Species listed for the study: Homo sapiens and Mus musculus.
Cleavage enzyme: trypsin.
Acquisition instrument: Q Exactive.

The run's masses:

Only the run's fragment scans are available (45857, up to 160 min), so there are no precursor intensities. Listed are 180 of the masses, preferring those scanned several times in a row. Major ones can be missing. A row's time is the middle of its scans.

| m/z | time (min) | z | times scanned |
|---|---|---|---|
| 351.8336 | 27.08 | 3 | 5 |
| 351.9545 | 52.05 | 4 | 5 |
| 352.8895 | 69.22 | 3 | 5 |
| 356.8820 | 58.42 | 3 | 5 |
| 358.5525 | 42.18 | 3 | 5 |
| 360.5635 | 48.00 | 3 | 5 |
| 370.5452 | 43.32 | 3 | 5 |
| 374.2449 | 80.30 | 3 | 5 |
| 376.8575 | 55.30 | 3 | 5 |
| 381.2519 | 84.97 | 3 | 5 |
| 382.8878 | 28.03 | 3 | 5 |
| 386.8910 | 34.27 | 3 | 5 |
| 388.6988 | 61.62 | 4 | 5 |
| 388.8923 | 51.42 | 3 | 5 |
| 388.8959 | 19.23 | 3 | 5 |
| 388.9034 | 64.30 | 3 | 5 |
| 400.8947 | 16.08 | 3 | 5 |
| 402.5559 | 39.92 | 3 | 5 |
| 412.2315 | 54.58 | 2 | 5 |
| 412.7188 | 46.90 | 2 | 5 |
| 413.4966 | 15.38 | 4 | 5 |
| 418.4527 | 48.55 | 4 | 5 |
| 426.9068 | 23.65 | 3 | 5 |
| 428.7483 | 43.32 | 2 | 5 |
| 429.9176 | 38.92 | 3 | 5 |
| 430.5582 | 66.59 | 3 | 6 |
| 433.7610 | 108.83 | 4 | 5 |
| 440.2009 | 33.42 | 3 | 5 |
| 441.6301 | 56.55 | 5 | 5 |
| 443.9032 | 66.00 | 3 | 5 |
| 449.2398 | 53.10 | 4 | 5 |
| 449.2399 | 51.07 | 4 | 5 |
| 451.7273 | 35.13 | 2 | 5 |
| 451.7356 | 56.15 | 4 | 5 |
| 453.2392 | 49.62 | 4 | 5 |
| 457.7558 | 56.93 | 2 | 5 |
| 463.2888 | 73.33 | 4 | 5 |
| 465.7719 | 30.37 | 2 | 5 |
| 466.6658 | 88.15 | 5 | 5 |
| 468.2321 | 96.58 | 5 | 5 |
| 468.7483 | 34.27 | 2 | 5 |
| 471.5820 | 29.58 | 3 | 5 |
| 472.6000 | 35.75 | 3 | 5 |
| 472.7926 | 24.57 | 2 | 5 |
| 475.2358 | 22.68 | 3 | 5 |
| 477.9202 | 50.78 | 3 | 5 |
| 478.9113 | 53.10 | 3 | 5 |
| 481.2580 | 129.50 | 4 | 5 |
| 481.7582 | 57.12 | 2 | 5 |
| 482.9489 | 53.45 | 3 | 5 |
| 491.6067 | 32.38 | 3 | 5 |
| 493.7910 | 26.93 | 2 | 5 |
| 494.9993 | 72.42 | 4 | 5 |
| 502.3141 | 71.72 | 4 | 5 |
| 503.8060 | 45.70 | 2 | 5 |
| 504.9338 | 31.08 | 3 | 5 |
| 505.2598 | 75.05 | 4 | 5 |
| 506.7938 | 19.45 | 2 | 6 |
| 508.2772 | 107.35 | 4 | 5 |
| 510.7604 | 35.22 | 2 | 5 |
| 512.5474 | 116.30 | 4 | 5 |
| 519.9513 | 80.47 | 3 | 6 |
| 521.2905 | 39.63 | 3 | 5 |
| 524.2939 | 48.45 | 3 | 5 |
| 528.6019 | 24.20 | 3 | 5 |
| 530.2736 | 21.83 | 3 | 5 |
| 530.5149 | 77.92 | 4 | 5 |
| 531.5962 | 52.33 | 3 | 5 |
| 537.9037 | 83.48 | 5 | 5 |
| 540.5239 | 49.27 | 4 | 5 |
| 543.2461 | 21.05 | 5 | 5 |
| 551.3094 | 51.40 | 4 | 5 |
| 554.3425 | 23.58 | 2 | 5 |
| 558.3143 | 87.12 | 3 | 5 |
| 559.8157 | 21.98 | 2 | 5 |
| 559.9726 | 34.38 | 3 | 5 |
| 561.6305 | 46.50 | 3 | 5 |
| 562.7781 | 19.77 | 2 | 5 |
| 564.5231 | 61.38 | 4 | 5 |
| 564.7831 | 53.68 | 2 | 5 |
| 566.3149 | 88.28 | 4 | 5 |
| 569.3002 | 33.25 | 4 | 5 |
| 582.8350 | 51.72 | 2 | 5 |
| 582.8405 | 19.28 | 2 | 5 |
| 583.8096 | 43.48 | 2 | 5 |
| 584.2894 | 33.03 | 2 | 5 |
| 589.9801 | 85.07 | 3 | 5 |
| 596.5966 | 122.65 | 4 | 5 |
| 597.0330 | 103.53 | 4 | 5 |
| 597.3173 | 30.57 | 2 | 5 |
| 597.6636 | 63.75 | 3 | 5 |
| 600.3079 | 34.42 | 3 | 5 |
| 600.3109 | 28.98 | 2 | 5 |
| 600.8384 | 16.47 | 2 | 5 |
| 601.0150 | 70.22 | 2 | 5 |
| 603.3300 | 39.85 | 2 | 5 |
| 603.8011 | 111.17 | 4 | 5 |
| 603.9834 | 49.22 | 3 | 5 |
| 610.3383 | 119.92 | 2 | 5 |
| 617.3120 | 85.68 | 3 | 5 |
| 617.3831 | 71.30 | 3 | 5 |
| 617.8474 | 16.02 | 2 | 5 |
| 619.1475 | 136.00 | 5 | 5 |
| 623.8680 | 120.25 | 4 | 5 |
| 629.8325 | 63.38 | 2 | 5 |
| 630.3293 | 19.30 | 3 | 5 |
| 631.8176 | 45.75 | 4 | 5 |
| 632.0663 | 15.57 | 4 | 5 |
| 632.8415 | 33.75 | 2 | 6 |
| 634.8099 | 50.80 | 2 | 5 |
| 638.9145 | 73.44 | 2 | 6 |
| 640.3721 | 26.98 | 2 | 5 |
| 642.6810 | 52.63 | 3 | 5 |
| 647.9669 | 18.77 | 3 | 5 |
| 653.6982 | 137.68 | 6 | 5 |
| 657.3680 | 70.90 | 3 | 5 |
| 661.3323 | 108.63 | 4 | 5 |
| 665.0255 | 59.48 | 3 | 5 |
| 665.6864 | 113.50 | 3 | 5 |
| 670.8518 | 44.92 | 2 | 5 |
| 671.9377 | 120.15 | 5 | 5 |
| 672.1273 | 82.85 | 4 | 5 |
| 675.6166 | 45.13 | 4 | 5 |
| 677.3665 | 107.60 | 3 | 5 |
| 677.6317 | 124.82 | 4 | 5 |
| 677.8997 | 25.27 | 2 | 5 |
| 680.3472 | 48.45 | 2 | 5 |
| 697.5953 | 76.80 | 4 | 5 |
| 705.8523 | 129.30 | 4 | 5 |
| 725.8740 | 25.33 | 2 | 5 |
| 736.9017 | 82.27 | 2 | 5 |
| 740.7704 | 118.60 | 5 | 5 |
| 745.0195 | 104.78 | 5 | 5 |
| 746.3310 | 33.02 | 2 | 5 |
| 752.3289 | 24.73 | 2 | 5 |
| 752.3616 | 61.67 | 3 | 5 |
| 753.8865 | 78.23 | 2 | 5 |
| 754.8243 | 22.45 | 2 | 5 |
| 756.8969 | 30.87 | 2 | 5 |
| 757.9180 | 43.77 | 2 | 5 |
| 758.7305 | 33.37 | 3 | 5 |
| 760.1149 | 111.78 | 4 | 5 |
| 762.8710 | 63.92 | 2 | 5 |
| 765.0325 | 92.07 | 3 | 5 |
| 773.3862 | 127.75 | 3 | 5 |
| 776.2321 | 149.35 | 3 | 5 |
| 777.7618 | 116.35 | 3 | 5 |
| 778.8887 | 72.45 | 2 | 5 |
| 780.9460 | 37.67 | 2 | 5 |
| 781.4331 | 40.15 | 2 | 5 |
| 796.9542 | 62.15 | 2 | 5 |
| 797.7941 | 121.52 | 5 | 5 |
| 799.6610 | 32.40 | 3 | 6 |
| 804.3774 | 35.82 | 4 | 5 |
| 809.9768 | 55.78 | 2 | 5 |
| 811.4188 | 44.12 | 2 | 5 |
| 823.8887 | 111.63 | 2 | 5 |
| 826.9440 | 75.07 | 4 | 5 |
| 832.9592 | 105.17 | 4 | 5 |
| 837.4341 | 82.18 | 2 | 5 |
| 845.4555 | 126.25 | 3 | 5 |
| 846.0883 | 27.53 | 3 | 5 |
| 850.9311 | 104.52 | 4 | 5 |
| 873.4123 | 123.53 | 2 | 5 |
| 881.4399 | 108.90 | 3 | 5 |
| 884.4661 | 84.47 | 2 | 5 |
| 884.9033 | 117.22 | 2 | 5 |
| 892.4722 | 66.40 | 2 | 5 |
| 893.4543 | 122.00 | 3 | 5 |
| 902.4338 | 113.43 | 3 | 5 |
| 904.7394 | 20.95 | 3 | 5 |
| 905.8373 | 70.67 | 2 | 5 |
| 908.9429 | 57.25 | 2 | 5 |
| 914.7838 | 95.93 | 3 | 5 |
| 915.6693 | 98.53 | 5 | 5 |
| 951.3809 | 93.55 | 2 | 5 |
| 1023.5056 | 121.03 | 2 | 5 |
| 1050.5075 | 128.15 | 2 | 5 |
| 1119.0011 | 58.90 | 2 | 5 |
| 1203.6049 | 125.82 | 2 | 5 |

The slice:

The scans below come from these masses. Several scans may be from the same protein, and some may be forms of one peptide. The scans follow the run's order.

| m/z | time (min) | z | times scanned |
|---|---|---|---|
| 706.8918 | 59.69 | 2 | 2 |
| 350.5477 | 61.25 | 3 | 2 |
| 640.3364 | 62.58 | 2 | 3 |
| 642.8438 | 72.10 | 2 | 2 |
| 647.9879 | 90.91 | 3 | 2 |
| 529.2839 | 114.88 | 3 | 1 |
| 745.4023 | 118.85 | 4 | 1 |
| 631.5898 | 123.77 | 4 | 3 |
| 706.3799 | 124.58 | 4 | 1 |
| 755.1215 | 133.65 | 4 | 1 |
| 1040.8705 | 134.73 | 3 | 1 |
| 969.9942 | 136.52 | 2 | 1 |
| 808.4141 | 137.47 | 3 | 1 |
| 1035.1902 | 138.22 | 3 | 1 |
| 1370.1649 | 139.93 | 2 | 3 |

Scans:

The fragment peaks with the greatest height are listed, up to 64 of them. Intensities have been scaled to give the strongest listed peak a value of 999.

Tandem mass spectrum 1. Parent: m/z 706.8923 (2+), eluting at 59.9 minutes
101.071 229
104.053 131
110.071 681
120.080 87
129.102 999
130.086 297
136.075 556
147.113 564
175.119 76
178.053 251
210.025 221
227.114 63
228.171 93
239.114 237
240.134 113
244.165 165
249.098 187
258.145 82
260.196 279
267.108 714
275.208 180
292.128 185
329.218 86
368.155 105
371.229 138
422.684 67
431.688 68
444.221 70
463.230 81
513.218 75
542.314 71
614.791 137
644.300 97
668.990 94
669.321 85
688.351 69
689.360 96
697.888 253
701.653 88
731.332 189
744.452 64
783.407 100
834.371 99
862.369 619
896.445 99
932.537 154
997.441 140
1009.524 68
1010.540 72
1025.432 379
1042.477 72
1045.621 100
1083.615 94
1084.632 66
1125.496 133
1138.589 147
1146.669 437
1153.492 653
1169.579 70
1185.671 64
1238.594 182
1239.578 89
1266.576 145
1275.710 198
Ion assignments:
147.113	y1 +K
275.208	y2 +K
744.452	y6
932.537	y8 +TS
1045.621	y9 +L
1146.669	y10 +T
1275.710	y11 +E
267.108	b2 +HE
368.155	b3 +T
669.321	b6 +LTS
896.445	b8 +LN
1009.524	b9 +L
129.102	y1-H2O
130.086	y1-NH3
249.098	b2-H2O
463.230	b4-H2O
239.114	a2
697.888	parent-H2O²⁺
371.229	internal LEK
110.071	immonium H
Suggested sequence: HETLTSLNLEKK
Certainty: firm, 99%
Probably co-isolated: SRAEAESMYQIK, charge 2, m/z 706.85; its peaks: y2 260.196, b4 444.221, b6 644.300, b7 731.332, b8 862.369, b9 1025.432, b10 1153.492, b11 1266.576

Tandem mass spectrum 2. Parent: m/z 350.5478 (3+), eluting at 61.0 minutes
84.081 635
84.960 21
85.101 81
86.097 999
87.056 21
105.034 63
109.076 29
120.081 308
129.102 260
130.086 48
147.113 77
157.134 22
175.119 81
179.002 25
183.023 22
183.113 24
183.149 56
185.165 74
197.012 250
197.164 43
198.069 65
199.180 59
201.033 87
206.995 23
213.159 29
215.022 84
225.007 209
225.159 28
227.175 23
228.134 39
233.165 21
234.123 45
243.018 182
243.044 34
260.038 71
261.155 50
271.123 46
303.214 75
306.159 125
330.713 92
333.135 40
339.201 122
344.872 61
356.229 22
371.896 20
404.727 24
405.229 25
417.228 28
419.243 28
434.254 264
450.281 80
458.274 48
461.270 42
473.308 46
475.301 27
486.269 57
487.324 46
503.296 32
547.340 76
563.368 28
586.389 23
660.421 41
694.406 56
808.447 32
Ion assignments:
147.113	y1 +K
303.214	y2 +R
434.254	y3 +M
547.340	y4 +L
694.406	y5 +F
808.447	y6 +N
404.727	y6²⁺
461.270	y7²⁺ +I
356.229	b3 +KIN
503.296	b4 +F
129.102	y1-H2O
130.086	y1-NH3
417.228	y3-NH3
225.159	b2-NH3
339.201	b3-NH3
486.269	b4-NH3
475.301	a4
344.872	parent-NH3³⁺
228.134	internal IN
84.081	immonium K-NH3
86.097	immonium L/I
87.056	immonium N
120.081	immonium F
405.229	y6²⁺ iso1
Suggested sequence: KINFLMRK
Certainty: firm, 99%

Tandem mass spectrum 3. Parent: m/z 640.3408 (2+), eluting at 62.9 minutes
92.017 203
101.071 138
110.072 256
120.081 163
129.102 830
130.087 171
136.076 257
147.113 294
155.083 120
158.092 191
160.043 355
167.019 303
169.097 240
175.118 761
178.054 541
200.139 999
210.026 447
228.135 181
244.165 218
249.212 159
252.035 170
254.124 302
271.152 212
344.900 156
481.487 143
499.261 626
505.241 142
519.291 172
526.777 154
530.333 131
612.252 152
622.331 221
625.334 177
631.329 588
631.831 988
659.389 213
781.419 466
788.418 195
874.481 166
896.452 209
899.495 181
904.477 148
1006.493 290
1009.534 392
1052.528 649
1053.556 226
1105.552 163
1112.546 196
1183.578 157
Ion assignments:
175.118	y1 +R
519.291	y5
781.419	y7 +YV
896.452	y8 +D
1009.534	y9 +I
271.152	b2 +NR
499.261	b4 +ID
1006.493	b9
1105.552	b10 +V
158.092	y1-NH3
254.124	b2-NH3
631.329	parent-H2O²⁺
631.831	parent-NH3²⁺
136.076	immonium Y
Suggested sequence: NRIDYVSSAVR
Certainty: firm, 99%

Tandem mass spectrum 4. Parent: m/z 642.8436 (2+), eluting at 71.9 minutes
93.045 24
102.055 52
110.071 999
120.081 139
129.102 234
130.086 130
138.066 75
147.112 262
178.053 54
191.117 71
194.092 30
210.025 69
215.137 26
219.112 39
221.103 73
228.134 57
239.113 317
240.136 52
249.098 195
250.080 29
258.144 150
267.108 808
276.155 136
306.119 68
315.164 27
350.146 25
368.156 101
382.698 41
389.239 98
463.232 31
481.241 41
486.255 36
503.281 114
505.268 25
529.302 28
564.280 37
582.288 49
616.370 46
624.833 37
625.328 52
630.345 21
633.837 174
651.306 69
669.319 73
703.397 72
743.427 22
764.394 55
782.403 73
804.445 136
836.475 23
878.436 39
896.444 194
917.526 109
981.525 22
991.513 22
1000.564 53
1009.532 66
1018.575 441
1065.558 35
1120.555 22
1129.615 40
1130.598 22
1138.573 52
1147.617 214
Relative to scan 1, the neutral mass is about 128.10 Da lighter. Shared peaks include that scan's b2, b3, b6, b8, b9 and y1. Shifted by that mass: scan 1's y6 to 616.370 (y5 here), y8 to 804.445 (y7 here), y9 to 917.526 (y8 here), y10 to 1018.575 (y9 here), y11 to 1147.617 (y10 here).
Ion assignments:
147.112	y1 +K
276.155	y2 +E
389.239	y3 +L
503.281	y4 +N
616.370	y5 +L
703.397	y6 +S
804.445	y7 +T
917.526	y8 +L
1018.575	y9 +T
1147.617	y10 +E
267.108	b2 +HE
368.156	b3 +T
481.241	b4 +L
582.288	b5 +T
669.319	b6 +S
782.403	b7 +L
896.444	b8 +N
1009.532	b9 +L
505.268	b9²⁺
1138.573	b10 +E
129.102	y1-H2O
130.086	y1-NH3
258.144	y2-H2O
486.255	y4-NH3
1000.564	y9-H2O
1129.615	y10-H2O
1130.598	y10-NH3
249.098	b2-H2O
350.146	b3-H2O
463.232	b4-H2O
564.280	b5-H2O
651.306	b6-H2O
764.394	b7-H2O
382.698	b7-H2O²⁺
878.436	b8-H2O
991.513	b9-H2O
1120.555	b10-H2O
239.113	a2
633.837	parent-H2O²⁺
215.137	internal TL
228.134	internal LN
315.164	internal SLN
102.055	immonium E
110.071	immonium H
Suggested sequence: HETLTSLNLEK
Certainty: firm, 99%

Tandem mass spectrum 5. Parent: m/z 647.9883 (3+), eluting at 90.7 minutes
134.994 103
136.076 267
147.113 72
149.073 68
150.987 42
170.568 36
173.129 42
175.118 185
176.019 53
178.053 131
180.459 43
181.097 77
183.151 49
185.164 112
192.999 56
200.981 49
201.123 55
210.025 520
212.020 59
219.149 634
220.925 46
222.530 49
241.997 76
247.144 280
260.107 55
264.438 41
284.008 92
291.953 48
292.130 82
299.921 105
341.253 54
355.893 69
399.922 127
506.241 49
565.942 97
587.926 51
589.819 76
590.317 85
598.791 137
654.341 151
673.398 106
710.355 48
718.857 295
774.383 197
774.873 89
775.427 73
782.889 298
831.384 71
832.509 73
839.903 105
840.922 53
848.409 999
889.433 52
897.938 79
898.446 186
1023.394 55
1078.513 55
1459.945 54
Ion assignments:
175.118	y1 +R
673.398	y6
589.819	y10²⁺
654.341	y11²⁺ +E
718.857	y12²⁺ +E
782.889	y13²⁺ +Q
848.409	y14²⁺ +M
565.942	y14³⁺
897.938	y15²⁺ +V
247.144	b2 +FV
506.241	b4 +MQ
710.355	y12-NH3²⁺
774.383	y13-NH3²⁺
839.903	y14-NH3²⁺
889.433	y15-NH3²⁺
219.149	a2
260.107	internal MQ
590.317	y10²⁺ iso1
Suggested sequence: FVMQEEFSRDGKALER
Certainty: firm, 99%

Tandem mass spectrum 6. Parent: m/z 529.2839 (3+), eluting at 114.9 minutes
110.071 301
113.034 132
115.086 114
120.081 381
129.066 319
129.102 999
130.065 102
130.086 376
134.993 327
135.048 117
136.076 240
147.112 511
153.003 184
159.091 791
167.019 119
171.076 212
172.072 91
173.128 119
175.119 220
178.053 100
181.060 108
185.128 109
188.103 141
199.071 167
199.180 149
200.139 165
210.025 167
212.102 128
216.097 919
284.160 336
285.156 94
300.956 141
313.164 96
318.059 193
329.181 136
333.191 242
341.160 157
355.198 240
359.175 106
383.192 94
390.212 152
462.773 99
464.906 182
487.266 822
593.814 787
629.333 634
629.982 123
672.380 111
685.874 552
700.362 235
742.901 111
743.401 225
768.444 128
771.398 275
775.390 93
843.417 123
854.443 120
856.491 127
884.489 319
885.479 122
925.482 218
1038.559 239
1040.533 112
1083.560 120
Ion assignments:
147.112	y1 +K
333.191	y2 +W
390.212	y3 +G
487.266	y4 +P
768.444	y7 +PAL
462.773	y8²⁺ +R
593.814	y10²⁺ +MM
629.333	y11²⁺ +A
685.874	y12²⁺ +L
742.901	y13²⁺ +N
216.097	b2 +TN
329.181	b3 +L
129.102	y1-H2O
130.086	y1-NH3
1038.559	y9-NH3
199.071	b2-NH3
383.192	b4-NH3
188.103	a2
185.128	internal LA
341.160	internal PGW
159.091	immonium W
Suggested sequence: TNLAMMRPALPGWK
Certainty: firm, 99%

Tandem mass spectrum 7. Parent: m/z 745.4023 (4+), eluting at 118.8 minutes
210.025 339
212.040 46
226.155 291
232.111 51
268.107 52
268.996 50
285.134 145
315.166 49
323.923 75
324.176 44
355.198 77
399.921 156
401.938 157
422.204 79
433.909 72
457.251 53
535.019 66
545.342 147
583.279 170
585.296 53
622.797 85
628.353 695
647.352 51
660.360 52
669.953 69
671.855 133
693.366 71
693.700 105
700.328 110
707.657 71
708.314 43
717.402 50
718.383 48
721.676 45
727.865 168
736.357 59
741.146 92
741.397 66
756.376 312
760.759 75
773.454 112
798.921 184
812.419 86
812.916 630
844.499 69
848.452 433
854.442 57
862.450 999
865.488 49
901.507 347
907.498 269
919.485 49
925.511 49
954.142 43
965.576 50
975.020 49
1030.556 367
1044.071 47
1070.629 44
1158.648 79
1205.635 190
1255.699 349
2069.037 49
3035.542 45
Ion assignments:
545.342	y5
660.360	y6 +D
773.454	y7 +L
844.499	y8 +A
901.507	y9 +G
1030.556	y10 +E
1158.648	y11 +K
1255.699	y12 +P
628.353	y12²⁺
585.296	b5
700.328	b6 +D
622.797	b11²⁺
727.865	b13²⁺ +PI
756.376	b14²⁺ +G
812.916	b15²⁺ +L
862.450	b16²⁺ +V
975.020	b18²⁺ +PK
693.366	b19³⁺ +E
741.146	parent-NH3⁴⁺
226.155	internal PK
315.166	internal KEG
355.198	internal PKE
693.700	b19³⁺ iso1
741.397	parent-NH3⁴⁺ iso1
Suggested sequence: RLEGEDSARETPIGLVPKEGALDLSGLR
Certainty: firm, 99%

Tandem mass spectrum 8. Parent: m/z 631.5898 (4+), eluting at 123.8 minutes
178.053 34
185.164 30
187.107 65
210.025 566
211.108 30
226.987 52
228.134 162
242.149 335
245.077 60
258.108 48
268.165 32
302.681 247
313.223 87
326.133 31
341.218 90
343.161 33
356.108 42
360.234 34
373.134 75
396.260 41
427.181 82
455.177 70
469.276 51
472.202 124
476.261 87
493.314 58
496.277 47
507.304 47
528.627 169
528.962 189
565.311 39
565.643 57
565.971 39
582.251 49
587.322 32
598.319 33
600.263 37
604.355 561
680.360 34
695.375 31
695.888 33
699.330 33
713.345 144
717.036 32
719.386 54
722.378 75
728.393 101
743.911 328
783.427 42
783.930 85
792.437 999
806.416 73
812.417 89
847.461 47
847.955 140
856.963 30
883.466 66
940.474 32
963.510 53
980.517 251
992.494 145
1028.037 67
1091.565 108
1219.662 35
Ion assignments:
360.234	y3 +GRK
507.304	y4 +F
604.355	y5 +P
302.681	y5²⁺
719.386	y6 +D
806.416	y7 +S
992.494	y8 +W
1091.565	y9 +V
1219.662	y10 +K
743.911	y13²⁺ +PGL
496.277	y13³⁺
792.437	y14²⁺ +P
528.627	y14³⁺
963.510	y17²⁺ +DVQ
1028.037	y18²⁺ +E
242.149	b3 +AGI
341.218	b4 +V
469.276	b5 +Q
598.319	b6 +E
713.345	b7 +D
812.417	b8 +V
940.474	b9 +Q
783.427	y14-H2O²⁺
783.930	y14-NH3²⁺
847.461	y15-H2O²⁺
847.955	y15-NH3²⁺
313.223	a4
228.134	internal VQ
245.077	internal ED
258.108	internal QE
268.165	internal PGL
343.161	internal DVQ
373.134	internal QED
396.260	internal PGLK
472.202	internal VQED
493.314	internal PPGLK
528.962	y14³⁺ iso1
Suggested sequence: AGIVQEDVQPPGLKVWSDPFGRK
Certainty: firm, 99%

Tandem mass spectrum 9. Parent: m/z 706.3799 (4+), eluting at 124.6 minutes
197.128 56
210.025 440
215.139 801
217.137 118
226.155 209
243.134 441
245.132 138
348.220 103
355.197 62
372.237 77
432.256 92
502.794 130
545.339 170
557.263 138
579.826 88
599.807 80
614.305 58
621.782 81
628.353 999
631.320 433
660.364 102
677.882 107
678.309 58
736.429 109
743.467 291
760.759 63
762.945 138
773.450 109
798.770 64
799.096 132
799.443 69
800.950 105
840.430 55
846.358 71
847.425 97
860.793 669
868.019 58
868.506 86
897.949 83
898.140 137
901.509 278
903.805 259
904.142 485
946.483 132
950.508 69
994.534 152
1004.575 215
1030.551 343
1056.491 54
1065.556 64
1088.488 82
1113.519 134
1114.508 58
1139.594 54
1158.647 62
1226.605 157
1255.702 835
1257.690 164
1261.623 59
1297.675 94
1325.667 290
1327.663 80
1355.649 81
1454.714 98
Relative to scan 7, this peptide measures about 156.09 Da lighter. Recurring here: scan 7's y5, y6, y7, y9, y10, y11, y12 and y12²⁺.
Ion assignments:
432.256	y4
545.339	y5 +L
660.364	y6 +D
773.450	y7 +L
901.509	y9 +GA
1030.551	y10 +E
1158.647	y11 +K
579.826	y11²⁺
1255.702	y12 +P
628.353	y12²⁺
677.882	y13²⁺ +V
762.945	y15²⁺ +GL
798.770	y23³⁺
860.793	y25³⁺ +GE
903.805	y26³⁺ +E
243.134	b2 +LE
1088.488	b10
1355.649	b13 +PIG
215.139	a2
197.128	internal VP
226.155	internal PK
355.197	internal PKE
904.142	y26³⁺ iso1
Suggested sequence: LEGEDSARETPIGLVPKEGALDLSGLR
Certainty: firm, 99%

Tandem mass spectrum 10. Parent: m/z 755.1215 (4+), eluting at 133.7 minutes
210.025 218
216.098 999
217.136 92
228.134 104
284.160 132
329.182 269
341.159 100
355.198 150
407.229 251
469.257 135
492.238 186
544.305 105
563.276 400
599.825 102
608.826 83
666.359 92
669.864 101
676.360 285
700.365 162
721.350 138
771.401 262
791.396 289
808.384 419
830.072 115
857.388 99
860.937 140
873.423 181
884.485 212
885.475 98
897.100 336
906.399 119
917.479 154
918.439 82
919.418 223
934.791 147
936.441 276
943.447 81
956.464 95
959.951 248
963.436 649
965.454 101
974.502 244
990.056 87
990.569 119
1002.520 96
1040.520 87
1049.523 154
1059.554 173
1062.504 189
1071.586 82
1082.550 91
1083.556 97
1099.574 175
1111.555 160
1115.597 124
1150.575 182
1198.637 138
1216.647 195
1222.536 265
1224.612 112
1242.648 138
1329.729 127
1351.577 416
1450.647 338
Ion assignments:
492.238	y3 +WMR
563.276	y4 +A
676.360	y5 +I
963.436	y8 +GDD
1062.504	y9 +V
1222.536	y10 +C(cam)
1351.577	y11 +E
1450.647	y12 +V
959.951	y16²⁺
873.423	y22³⁺
897.100	y23³⁺ +A
934.791	y24³⁺ +L
216.098	b2 +TN
329.182	b3 +L
1099.574	b10
1082.550	b10-NH3
1071.586	a10
228.134	internal NL
341.159	internal PGW
469.257	internal PGWK
1083.556	b10-NH3 iso1
Suggested sequence: TNLAMMRPALPGWKVEC(cam)VGDDIAWMR
Certainty: firm, 99%

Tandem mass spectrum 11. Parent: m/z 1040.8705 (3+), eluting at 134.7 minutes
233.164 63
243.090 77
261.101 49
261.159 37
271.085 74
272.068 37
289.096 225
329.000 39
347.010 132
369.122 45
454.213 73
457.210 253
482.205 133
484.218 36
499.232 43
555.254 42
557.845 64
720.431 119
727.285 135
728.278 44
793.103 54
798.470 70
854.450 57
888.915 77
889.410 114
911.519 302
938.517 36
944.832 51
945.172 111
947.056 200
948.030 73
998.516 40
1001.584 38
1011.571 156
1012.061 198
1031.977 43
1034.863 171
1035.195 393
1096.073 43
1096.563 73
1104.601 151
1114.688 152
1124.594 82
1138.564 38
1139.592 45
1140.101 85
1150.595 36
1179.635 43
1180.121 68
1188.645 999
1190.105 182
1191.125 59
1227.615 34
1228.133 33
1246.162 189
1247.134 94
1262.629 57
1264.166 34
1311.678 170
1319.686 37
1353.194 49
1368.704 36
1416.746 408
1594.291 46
Ion assignments:
1114.688	y10
557.845	y10²⁺
720.431	y13²⁺ +PID
798.470	y15²⁺ +GV
911.519	y17²⁺ +PE
1011.571	y19²⁺ +EA
1104.601	y20²⁺ +W
1140.101	y21²⁺ +A
1188.645	y22²⁺ +P
1246.162	y23²⁺ +D
1311.678	y24²⁺ +M
1416.746	y26²⁺ +PI
944.832	y26³⁺
289.096	b2 +QC(cam)
499.232	b4 +PI
938.517	y18-NH3²⁺
1096.073	y20-NH3²⁺
1179.635	y22-H2O²⁺
1180.121	y22-NH3²⁺
271.085	b2-H2O
272.068	b2-NH3
369.122	b3-NH3
482.205	b4-NH3
727.285	b6-H2O
728.278	b6-NH3
261.101	a2
1034.863	parent-H2O³⁺
1035.195	parent-NH3³⁺
233.164	internal IF-CO
261.159	internal IF
457.210	internal PIMD
484.218	internal PAWE
555.254	internal PAWEA
945.172	y26³⁺ iso1
Suggested sequence: QC(cam)PIMDPAWEAPEGVPIDAIIFGGRRPK
Certainty: good, 90%

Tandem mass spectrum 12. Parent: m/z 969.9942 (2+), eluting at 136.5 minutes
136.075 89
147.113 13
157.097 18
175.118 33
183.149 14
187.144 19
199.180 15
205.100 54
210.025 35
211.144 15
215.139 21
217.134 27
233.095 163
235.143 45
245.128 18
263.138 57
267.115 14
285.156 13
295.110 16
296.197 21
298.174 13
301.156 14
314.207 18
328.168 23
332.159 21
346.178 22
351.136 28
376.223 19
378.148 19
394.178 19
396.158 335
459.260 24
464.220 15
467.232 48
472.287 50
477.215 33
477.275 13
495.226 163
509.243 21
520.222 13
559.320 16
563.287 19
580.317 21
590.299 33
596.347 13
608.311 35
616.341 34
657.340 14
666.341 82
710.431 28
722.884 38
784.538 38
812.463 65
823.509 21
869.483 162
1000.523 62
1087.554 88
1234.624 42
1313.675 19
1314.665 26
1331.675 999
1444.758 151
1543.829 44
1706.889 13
Ion assignments:
175.118	y1 +R
472.287	y4 +PLS
559.320	y5 +S
616.341	y6 +G
812.463	y8 +PV
869.483	y9 +G
1000.523	y10 +M
1087.554	y11 +S
1234.624	y12 +F
1331.675	y13 +P
666.341	y13²⁺
1444.758	y14 +L
722.884	y14²⁺
1543.829	y15 +V
1706.889	y16 +Y
233.095	b2 +TM
396.158	b3 +Y
495.226	b4 +V
608.311	b5 +L
1313.675	y13-H2O
657.340	y13-H2O²⁺
378.148	b3-H2O
477.215	b4-H2O
590.299	b5-H2O
205.100	a2
467.232	a4
580.317	a5
157.097	internal VG
183.149	internal LP-CO
211.144	internal LP
217.134	internal PF-CO
235.143	internal YV-CO
245.128	internal PF
263.138	internal YV
267.115	internal MY-CO
295.110	internal MY
298.174	internal SPL
332.159	internal PFS
376.223	internal YVL
394.178	internal MYV
520.222	internal PFSMG
136.075	immonium Y
Suggested sequence: TMYVLPFSMGPVGSPLSR
Certainty: firm, 99%

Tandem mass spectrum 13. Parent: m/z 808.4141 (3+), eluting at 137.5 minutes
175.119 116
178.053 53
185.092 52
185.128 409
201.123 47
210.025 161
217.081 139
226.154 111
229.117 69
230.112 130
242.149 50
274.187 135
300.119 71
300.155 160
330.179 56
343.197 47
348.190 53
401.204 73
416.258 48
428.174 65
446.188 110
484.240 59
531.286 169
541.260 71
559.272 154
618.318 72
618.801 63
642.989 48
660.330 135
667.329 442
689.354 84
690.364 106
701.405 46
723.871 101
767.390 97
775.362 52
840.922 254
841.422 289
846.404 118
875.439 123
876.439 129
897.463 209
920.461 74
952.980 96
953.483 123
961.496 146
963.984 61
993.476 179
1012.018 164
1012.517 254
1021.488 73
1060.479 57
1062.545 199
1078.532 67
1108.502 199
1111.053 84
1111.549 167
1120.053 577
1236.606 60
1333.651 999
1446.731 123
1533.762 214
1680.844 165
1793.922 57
Ion assignments:
175.119	y1 +R
274.187	y2 +V
531.286	y4 +QE
660.330	y5 +E
846.404	y6 +W
993.476	y7 +F
1108.502	y8 +D
1236.606	y9 +K
618.801	y9²⁺
1333.651	y10 +P
667.329	y10²⁺
1446.731	y11 +L
723.871	y11²⁺
1533.762	y12 +S
767.390	y12²⁺
1680.844	y13 +F
840.922	y13²⁺
1793.922	y14 +L
897.463	y14²⁺
961.496	y15²⁺ +Q
1012.018	y16²⁺ +T
1062.545	y17²⁺ +T
1120.053	y18²⁺ +D
185.128	b2 +AI
300.155	b3 +D
401.204	b4 +T
952.980	y15-NH3²⁺
1111.053	y18-H2O²⁺
1111.549	y18-NH3²⁺
484.240	b5-H2O
201.123	internal SL
217.081	internal DT
226.154	internal PK
229.117	internal ID
230.112	internal TQ
242.149	internal QL
330.179	internal LFS-H2O
343.197	internal TQL
348.190	internal LFS
446.188	internal DTTQ
841.422	y13²⁺ iso1
953.483	y15-NH3²⁺ iso1
1012.517	y16²⁺ iso1
Suggested sequence: AIDTTQLFSLPKDFWEQEVR
Certainty: firm, 99%
Probably co-isolated: ELHSEFSEVMNEIWASDQIR, charge 3, m/z 807.38; its peaks: y3 416.258, y5 618.318, y6 689.354, y7 875.439

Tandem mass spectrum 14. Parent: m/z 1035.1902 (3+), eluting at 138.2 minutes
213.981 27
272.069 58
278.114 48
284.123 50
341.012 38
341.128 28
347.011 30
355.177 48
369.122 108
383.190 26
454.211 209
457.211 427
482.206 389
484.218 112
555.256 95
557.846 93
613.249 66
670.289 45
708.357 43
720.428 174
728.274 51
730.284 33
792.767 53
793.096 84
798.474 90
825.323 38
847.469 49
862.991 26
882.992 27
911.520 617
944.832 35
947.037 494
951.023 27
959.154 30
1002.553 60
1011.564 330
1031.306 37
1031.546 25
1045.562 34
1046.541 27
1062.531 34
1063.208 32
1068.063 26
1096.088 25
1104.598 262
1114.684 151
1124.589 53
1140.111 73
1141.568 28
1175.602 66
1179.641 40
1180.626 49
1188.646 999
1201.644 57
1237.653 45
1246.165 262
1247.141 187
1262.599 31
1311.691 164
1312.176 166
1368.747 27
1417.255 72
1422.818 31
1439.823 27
Against scan 11, the neutral mass is about 17.04 Da lighter. Recurring here: scan 11's y17²⁺, y19²⁺, y20²⁺, y21²⁺, y22²⁺, y23²⁺, y24²⁺ and y26³⁺.
Ion assignments:
1114.684	y10
557.846	y10²⁺
720.428	y13²⁺ +PID
798.474	y15²⁺ +GV
862.991	y16²⁺ +E
911.520	y17²⁺ +P
947.037	y18²⁺ +A
1011.564	y19²⁺ +E
1104.598	y20²⁺ +W
1140.111	y21²⁺ +A
1188.646	y22²⁺ +P
1246.165	y23²⁺ +D
1311.691	y24²⁺ +M
944.832	y26³⁺ +PI
272.069	b2 +(pyro)-QC(cam)
369.122	b3 +P
482.206	b4 +I
613.249	b5 +M
728.274	b6 +D
825.323	b7 +P
1422.818	y13-NH3
1002.553	y19-H2O²⁺
1096.088	y20-NH3²⁺
1179.641	y22-H2O²⁺
1237.653	y23-NH3²⁺
341.128	a3
454.211	a4
284.123	internal DPA
355.177	internal PAW
383.190	internal PEGV
457.211	internal PIMD
484.218	internal PAWE
555.256	internal PAWEA
Suggested sequence: (pyro)-QC(cam)PIMDPAWEAPEGVPIDAIIFGGRRPK
Certainty: firm, 99%

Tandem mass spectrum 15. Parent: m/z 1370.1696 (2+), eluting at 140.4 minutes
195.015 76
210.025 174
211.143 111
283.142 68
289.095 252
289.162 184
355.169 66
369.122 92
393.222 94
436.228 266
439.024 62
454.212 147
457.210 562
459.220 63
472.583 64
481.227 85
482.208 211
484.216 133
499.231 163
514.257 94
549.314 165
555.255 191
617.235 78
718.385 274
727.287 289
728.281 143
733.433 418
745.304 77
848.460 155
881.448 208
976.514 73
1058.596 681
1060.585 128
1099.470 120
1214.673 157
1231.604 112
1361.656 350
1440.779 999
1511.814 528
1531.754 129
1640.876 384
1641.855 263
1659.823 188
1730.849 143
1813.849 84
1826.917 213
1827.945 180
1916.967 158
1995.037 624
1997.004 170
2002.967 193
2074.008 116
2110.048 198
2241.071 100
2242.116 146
Against scan 11, this peptide measures about 381.27 Da lighter. Shared peaks include scan 11's b2 and b4. Moved by the same mass: that scan's y10 to 733.433 (y7 here).
Ion assignments:
289.162	y3 +GGR
436.228	y4 +F
549.314	y5 +I
733.433	y7 +AI
848.460	y8 +D
1058.596	y10 +PI
1214.673	y12 +GV
1440.779	y14 +PE
1511.814	y15 +A
1640.876	y16 +E
1826.917	y17 +W
1995.037	y19 +PA
2110.048	y20 +D
2241.071	y21 +M
289.095	b2 +QC(cam)
499.231	b4 +PI
745.304	b6 +MD
1099.470	b9 +PAW
369.122	b3-NH3
481.227	b4-H2O
482.208	b4-NH3
727.287	b6-H2O
728.281	b6-NH3
1361.656	parent-NH3²⁺
211.143	internal PI
457.210	internal PIMD
484.216	internal PAWE
555.255	internal PAWEA
Suggested sequence: QC(cam)PIMDPAWEAPEGVPIDAIIFGGR
Certainty: firm, 99%

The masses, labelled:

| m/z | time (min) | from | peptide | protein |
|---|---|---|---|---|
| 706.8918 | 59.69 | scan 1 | HETLTSLNLEKK | FAM162A |
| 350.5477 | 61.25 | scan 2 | KINFLMRK | MRPS21 |
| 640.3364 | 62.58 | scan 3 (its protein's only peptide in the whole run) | NRIDYVSSAVR | GTPBP8 (rests on one peptide) |
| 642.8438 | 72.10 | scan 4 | HETLTSLNLEK | FAM162A |
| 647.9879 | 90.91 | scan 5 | FVMQEEFSRDGKALER | PDIA3 |
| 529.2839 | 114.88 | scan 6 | TNLAMMRPALPGWK | PCK2 |
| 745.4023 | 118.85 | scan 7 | RLEGEDSARETPIGLVPKEGALDLSGLR | PCK2 |
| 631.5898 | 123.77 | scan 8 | AGIVQEDVQPPGLKVWSDPFGRK | SMIM20 |
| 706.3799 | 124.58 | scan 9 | LEGEDSARETPIGLVPKEGALDLSGLR | PCK2 |
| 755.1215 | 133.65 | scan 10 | TNLAMMRPALPGWKVEC(cam)VGDDIAWMR | PCK2 |
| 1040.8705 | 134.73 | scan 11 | QC(cam)PIMDPAWEAPEGVPIDAIIFGGRRPK | PCK2 |
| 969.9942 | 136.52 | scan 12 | TMYVLPFSMGPVGSPLSR | PCK2 |
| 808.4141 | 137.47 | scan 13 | AIDTTQLFSLPKDFWEQEVR | PCK2 |
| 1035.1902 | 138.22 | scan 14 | (pyro)-QC(cam)PIMDPAWEAPEGVPIDAIIFGGRRPK | PCK2 |
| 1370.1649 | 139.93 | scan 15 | QC(cam)PIMDPAWEAPEGVPIDAIIFGGR | PCK2 |

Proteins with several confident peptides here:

- Scans 1 and 4: 2 peptides of Protein FAM162A (FAM162A, Q96A26). These scans cover residues 129-140 of its 154 residues.
- Scans 6, 7, 9, 10, 11, 12, 13, 14 and 15: 8 peptides of Phosphoenolpyruvate carboxykinase [GTP], mitochondrial (PCK2, Q16822). These scans cover residues 156-173, 309-334, 430-457 and 561-608 of its 640 residues.